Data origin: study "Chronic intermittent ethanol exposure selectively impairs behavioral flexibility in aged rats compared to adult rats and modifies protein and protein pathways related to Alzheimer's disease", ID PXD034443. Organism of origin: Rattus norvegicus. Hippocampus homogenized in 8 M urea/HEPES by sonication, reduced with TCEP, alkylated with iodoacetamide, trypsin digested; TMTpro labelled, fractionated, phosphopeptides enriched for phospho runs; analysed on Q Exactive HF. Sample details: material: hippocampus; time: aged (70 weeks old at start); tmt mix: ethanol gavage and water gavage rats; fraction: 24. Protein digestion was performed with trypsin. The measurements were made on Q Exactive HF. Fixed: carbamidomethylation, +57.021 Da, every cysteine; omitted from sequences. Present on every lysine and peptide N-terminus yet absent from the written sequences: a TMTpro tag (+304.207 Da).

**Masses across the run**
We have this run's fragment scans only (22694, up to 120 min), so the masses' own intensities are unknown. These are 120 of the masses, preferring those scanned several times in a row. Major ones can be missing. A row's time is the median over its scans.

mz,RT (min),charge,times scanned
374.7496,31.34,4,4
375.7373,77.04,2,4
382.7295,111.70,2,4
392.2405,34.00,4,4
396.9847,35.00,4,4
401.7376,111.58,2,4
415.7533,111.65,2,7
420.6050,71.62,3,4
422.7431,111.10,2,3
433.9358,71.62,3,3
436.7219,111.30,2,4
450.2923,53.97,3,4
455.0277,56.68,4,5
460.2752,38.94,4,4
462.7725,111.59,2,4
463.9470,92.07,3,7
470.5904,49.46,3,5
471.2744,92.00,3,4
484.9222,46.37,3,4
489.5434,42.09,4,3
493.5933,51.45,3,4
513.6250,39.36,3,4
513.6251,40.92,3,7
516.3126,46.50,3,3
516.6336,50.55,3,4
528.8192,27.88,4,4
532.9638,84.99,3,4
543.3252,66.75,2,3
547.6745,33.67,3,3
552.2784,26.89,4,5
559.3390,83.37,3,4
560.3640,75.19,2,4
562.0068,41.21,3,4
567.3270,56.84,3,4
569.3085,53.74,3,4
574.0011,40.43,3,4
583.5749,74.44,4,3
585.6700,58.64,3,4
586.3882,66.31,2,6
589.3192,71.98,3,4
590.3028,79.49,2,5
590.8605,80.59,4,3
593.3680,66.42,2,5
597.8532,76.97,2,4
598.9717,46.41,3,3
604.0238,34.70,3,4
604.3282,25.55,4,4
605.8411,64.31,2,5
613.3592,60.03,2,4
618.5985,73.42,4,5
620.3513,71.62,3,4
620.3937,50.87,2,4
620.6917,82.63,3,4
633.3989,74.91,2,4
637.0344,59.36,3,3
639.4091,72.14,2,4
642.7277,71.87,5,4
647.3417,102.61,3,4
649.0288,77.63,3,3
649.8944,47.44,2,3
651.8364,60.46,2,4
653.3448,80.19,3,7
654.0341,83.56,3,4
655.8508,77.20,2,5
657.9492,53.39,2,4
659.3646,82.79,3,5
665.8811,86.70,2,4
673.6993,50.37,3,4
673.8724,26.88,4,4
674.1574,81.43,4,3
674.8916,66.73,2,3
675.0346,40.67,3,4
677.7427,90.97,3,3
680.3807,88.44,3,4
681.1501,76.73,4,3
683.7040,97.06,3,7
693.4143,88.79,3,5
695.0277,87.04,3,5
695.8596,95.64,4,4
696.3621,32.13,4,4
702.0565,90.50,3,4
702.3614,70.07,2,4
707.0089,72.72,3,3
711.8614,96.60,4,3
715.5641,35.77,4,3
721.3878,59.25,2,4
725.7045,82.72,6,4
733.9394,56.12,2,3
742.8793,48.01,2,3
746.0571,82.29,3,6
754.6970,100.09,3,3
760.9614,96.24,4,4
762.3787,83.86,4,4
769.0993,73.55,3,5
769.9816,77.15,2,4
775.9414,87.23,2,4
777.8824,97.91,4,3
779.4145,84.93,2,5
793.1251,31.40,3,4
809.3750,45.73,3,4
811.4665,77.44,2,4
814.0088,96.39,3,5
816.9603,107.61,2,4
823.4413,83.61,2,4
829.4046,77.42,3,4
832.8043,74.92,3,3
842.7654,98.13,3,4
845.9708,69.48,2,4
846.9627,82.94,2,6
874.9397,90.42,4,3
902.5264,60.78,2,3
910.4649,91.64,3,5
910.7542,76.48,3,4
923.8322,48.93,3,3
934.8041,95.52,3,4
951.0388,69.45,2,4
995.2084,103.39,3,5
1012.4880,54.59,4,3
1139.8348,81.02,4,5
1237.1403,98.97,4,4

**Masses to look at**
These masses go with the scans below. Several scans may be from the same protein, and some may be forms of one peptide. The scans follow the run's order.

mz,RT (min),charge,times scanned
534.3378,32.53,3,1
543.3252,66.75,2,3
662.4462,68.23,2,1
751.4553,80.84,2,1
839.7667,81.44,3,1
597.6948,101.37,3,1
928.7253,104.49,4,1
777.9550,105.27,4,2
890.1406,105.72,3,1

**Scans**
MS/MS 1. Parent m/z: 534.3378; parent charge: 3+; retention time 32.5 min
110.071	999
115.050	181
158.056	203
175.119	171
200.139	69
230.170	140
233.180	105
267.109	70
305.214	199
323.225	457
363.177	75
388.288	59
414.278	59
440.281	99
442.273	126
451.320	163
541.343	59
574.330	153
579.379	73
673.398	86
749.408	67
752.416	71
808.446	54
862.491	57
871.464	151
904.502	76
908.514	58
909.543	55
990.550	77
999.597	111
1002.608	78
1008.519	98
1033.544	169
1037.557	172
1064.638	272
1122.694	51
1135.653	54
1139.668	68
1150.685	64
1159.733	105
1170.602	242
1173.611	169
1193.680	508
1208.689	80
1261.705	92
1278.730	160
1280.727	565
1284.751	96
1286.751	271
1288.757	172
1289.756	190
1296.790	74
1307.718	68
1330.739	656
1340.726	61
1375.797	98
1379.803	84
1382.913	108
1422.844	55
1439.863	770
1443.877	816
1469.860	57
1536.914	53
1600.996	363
Interpretation: no confident match

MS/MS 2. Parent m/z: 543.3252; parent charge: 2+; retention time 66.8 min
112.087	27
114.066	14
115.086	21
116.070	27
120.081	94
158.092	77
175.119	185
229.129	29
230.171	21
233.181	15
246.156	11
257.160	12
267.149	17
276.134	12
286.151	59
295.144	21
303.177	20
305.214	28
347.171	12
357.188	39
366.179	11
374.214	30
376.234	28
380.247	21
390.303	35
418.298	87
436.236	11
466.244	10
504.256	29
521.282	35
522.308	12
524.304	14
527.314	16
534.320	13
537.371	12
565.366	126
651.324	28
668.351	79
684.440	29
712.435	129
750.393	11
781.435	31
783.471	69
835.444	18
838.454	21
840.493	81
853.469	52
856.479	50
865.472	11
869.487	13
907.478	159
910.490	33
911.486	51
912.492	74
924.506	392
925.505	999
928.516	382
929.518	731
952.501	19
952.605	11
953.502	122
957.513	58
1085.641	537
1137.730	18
Interpretation: LFFAGAR
Estimated confidence: confident, 99%
Source protein: Large neutral amino acids transporter small subunit 2 (Slc7a8, Q9WVR6)
Peak annotations:
175.119 y1
246.156 y2
303.177 y3
374.214 y4
521.282 y5
668.351 y6
418.298 b1
565.366 b2
712.435 b3
783.471 b4
840.493 b5
158.092 y1-NH3
229.129 y2-NH3
286.151 y3-NH3
357.188 y4-NH3
504.256 y5-NH3
651.324 y6-NH3
390.303 a1
537.371 a2
684.440 a3
534.320 precursor-H2O++
1085.641 precursor
276.134 int FAG
347.171 int FAGA
366.179 int FFA
112.087 immonium R-NH3
120.081 immonium F
305.214 intact tag

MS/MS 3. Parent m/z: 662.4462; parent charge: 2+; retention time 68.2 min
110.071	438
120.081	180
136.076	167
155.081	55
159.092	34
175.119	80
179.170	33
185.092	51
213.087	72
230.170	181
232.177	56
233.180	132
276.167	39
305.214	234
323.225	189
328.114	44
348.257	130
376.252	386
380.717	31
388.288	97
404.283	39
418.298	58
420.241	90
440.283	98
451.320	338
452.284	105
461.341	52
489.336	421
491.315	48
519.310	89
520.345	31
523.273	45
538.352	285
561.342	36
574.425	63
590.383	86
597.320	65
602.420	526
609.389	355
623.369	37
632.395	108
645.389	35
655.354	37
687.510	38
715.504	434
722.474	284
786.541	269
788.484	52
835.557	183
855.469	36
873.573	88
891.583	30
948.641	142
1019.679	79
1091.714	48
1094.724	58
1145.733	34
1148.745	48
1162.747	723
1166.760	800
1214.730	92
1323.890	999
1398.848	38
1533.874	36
Interpretation: ALLLASK
Estimated confidence: tentative, 50%
Runners-up: AILLASK [tentative, 50%]
Leucine and isoleucine cannot be told apart here.
Source protein: Protein transport protein sec16 (Sec16a, A0A8I5ZTA3)
Peak annotations for the first candidate:
451.320 y1
538.352 y2
609.389 y3
722.474 y4
835.557 y5
948.641 y6
376.252 b1
489.336 b2
602.420 b3
715.504 b4
786.541 b5
873.573 b6
520.345 y2-H2O
348.257 a1
461.341 a2
574.425 a3
687.510 a4
1323.890 precursor
305.214 intact tag

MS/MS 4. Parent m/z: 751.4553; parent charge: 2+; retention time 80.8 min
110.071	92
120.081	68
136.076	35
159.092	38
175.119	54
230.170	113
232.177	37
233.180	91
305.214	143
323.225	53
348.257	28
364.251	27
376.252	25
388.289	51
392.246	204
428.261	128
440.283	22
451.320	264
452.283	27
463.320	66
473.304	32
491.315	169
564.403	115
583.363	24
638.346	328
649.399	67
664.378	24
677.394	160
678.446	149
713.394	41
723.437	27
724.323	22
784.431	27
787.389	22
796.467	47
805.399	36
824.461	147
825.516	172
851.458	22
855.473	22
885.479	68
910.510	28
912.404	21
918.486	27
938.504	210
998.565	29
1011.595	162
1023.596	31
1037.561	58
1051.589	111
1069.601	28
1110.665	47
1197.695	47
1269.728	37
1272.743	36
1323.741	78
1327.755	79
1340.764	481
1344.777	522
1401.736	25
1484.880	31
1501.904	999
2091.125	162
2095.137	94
Interpretation: SVWFNLK
Estimated confidence: confident, 99%
Source protein: Small ribosomal subunit protein uS5m (Mrps5, D3ZYT2)
Peak annotations:
451.320 y1
564.403 y2
678.446 y3
825.516 y4
1011.595 y5
1110.665 y6
392.246 b1
491.315 b2
677.394 b3
824.461 b4
938.504 b5
1051.589 b6
473.304 b2-H2O
364.251 a1
463.320 a2
649.399 a3
796.467 a4
910.510 a5
1023.596 a6
1501.904 precursor
120.081 immonium F
159.092 immonium W
305.214 intact tag

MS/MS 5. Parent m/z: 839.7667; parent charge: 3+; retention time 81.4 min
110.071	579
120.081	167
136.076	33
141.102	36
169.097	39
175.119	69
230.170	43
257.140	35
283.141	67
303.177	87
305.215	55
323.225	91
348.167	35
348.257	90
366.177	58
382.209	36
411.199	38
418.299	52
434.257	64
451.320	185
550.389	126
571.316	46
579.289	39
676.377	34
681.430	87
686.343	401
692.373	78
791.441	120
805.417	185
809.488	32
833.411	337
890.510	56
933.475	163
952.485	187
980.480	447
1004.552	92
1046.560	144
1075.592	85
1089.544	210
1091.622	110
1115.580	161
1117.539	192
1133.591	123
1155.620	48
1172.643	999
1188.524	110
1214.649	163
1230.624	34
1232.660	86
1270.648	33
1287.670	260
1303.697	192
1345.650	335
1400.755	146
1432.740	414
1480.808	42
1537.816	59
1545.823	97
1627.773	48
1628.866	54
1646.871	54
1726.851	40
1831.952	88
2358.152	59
Interpretation: EHDFFHLDPANVVLFEQR
Estimated confidence: confident, 99%
Source protein: UDP-N-acetylhexosamine pyrophosphorylase-like protein 1 (Uap1l1, B5DEH4)
Peak annotations:
175.119 y1
303.177 y2
579.289 y4
692.373 y5
791.441 y6
890.510 y7
1004.552 y8
1075.592 y9
1172.643 y10
1287.670 y11
1400.755 y12
1537.816 y13
1831.952 y15
434.257 b1
571.316 b2
686.343 b3
833.411 b4
980.480 b5
1117.539 b6
1230.624 b7
1345.650 b8
1627.773 b11
1726.851 b12
1155.620 y10-NH3
1270.648 y11-NH3
805.417 a4
952.485 a5
1089.544 a6
141.102 int PA-CO
169.097 int PA
283.141 int PAN
366.177 int HLD
382.209 int PANV
110.071 immonium H
120.081 immonium F
305.215 intact tag

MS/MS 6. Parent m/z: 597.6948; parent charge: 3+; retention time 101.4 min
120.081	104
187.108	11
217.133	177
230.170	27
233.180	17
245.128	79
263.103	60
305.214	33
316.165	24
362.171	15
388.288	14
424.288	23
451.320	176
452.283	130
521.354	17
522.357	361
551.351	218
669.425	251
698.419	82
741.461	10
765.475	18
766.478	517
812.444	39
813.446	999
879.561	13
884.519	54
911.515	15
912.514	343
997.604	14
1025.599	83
Interpretation: FVFDVLPFAK
Estimated confidence: confident, 99%
Source protein: UDP-N-acetylhexosamine pyrophosphorylase-like protein 1 (Uap1l1, B5DEH4)
Peak annotations:
451.320 y1
522.357 y2
669.425 y3
766.478 y4
879.561 y5
452.283 b1
551.351 b2
698.419 b3
813.446 b4
912.514 b5
1025.599 b6
424.288 a1
884.519 a5
997.604 a6
217.133 int PF-CO
245.128 int PF
263.103 int FD
316.165 int PFA
362.171 int VFD
120.081 immonium F
305.214 intact tag

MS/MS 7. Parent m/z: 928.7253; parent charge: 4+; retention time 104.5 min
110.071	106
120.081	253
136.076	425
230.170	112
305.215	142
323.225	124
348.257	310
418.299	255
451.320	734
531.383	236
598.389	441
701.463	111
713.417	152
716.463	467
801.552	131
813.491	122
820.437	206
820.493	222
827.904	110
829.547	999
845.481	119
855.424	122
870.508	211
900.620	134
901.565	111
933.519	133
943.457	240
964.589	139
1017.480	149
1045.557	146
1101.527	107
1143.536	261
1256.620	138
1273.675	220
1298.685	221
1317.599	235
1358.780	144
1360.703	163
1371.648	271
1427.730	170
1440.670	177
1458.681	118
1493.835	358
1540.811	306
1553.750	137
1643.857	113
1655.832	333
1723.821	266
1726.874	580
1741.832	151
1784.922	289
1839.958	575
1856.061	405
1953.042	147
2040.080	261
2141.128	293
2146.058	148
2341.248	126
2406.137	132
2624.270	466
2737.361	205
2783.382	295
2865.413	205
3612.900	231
Interpretation: RSS(+79.97)LDAEIDSLTSILADLECSSPYKPR
Estimated confidence: tentative, 45%
Runners-up: RS(+79.97)SLDAEIDSLTSILADLECSSPYKPR [tentative, 45%]
The doubt is over which residue is modified.
Source protein: Lipoma-preferred partner homolog (Lpp, Q5XI07)
Peak annotations for the first candidate:
964.589 y5
1298.685 y8
1427.730 y9
1540.811 y10
1655.832 y11
1726.874 y12
1839.958 y13
1953.042 y14
2040.080 y15
2141.128 y16
2341.248 y18
943.457 b5
1143.536 b7
1256.620 b8
1371.648 b9
1458.681 b10
855.424 y12-NH3++
845.481 b5-H3PO4
1045.557 b7-H3PO4
1273.675 b9-H3PO4
1360.703 b10-H3PO4
1440.670 b10-H2O
1553.750 b11-H2O
827.904 b12-H2O++
1741.832 b13-H2O
136.076 immonium Y
305.215 intact tag

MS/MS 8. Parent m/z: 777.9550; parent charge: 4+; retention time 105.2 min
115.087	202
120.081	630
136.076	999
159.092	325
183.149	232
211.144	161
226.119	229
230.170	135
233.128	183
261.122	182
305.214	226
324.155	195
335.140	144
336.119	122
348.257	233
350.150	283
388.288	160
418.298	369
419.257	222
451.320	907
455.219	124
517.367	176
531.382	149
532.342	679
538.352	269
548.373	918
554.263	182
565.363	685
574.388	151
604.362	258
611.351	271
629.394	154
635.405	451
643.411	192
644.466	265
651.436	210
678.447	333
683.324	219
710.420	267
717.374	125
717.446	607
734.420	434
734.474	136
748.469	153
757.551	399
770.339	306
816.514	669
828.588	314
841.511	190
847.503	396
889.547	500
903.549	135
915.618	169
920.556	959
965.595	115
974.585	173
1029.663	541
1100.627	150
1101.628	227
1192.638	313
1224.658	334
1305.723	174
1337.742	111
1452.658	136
Interpretation: EIGLVSACGIIVGNIIGSGIFVSPK
Estimated confidence: fairly confident, 90%
Source protein: Large neutral amino acids transporter small subunit 2 (Slc7a8, Q9WVR6)
Peak annotations:
451.320 y1
548.373 y2
635.405 y3
734.474 y4
604.362 b3
717.446 b4
816.514 b5
903.549 b6
974.585 b7
120.081 immonium F
305.214 intact tag

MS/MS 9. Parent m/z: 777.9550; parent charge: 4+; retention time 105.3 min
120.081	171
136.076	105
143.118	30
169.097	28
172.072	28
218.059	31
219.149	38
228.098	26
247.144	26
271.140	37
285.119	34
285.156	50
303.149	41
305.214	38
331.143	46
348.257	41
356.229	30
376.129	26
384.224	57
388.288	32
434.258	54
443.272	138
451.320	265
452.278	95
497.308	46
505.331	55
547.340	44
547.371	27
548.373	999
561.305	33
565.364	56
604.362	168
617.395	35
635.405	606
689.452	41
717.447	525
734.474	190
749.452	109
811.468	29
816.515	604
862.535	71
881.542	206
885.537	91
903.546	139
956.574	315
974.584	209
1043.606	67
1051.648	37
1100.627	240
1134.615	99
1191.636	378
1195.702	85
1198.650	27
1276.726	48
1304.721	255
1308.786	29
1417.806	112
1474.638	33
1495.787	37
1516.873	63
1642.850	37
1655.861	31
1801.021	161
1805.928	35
Same precursor as scan 8 and at about the same time. Shared peaks include scan 8's b4, b5, b6, b7, y1, y2, y3 and y4.
Interpretation: EIGLVSACGIIVGNIIGSGIFVSPK
Estimated confidence: confident, 99%
Source protein: Large neutral amino acids transporter small subunit 2 (Slc7a8, Q9WVR6)
Peak annotations:
451.320 y1
548.373 y2
635.405 y3
734.474 y4
881.542 y5
1051.648 y7
1195.702 y9
1308.786 y10
434.258 b1
547.340 b2
604.362 b3
717.447 b4
816.515 b5
903.546 b6
974.584 b7
1134.615 b8
1191.636 b9
1304.721 b10
1417.806 b11
1516.873 b12
1801.021 b15
617.395 y3-H2O
885.537 b6-H2O
956.574 b7-H2O
689.452 a4
1276.726 a10
172.072 int GN
218.059 int CG
219.149 int FV-CO
247.144 int FV
271.140 int VGN
285.156 int GNI
331.143 int CGI
376.129 int SACG
384.224 int IVGN
120.081 immonium F
305.214 intact tag

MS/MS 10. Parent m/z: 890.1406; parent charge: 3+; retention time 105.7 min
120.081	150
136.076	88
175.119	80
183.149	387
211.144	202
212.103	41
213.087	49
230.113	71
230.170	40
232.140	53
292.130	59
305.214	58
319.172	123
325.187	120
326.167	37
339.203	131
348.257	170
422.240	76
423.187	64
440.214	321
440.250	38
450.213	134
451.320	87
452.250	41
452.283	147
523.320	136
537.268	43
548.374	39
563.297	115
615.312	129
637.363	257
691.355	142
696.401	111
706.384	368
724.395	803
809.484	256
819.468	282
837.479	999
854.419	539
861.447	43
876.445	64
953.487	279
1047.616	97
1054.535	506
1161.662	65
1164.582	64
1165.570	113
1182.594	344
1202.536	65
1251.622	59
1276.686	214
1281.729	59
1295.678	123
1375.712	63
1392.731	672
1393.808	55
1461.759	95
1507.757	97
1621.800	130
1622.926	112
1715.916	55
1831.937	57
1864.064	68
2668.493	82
Interpretation: FANSLPINDPLQTVYQLMSGR
Estimated confidence: confident, 99%
Source protein: Protein transport protein sec16 (Sec16a, A0A8I5ZTA3)
Peak annotations:
175.119 y1
232.140 y2
319.172 y3
450.213 y4
563.297 y5
691.355 y6
854.419 y7
953.487 y8
1054.535 y9
1182.594 y10
1295.678 y11
1392.731 y12
1507.757 y13
1621.800 y14
1831.937 y16
452.283 b1
523.320 b2
637.363 b3
724.395 b4
837.479 b5
1047.616 b7
1161.662 b8
1276.686 b9
1715.916 b13
1164.582 y10-H2O
1165.570 y10-NH3
1375.712 y12-NH3
706.384 b4-H2O
819.468 b5-H2O
696.401 a4
809.484 a5
183.149 int LP-CO
211.144 int LP
212.103 int QT-H2O
213.087 int DP
230.113 int QT
292.130 int YQ
325.187 int PIN
339.203 int PLQ
440.214 int PIND
440.250 int PLQT
537.268 int PINDP
120.081 immonium F
136.076 immonium Y
305.214 intact tag

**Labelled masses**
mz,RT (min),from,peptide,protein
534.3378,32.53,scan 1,unlabelled,-
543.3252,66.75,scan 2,LFFAGAR,Slc7a8
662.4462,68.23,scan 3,ALLLASK (I or L uncertain),Sec16a
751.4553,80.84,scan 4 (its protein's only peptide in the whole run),SVWFNLK,Mrps5 (rests on one peptide)
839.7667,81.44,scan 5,EHDFFHLDPANVVLFEQR,Uap1l1
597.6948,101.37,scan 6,FVFDVLPFAK,Uap1l1
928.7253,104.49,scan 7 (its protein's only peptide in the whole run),RSS(+79.97)LDAEIDSLTSILADLECSSPYKPR (site uncertain),Lpp (rests on one peptide)
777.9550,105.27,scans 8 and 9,EIGLVSACGIIVGNIIGSGIFVSPK,Slc7a8
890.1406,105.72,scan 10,FANSLPINDPLQTVYQLMSGR,Sec16a

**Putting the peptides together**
- Scans 2, 8 and 9: 2 peptides of Large neutral amino acids transporter small subunit 2 (Slc7a8, Q9WVR6). These scans cover residues 40-64 and 341-347 of its 533 residues.
- Scans 3 and 10: 2 peptides of Protein transport protein sec16 (Sec16a, A0A8I5ZTA3). These scans cover residues 1649-1655 and 1668-1688 of its 2366 residues.
- Scans 5 and 6: 2 peptides of UDP-N-acetylhexosamine pyrophosphorylase-like protein 1 (Uap1l1, B5DEH4). These scans cover residues 183-200 and 384-393 of its 507 residues.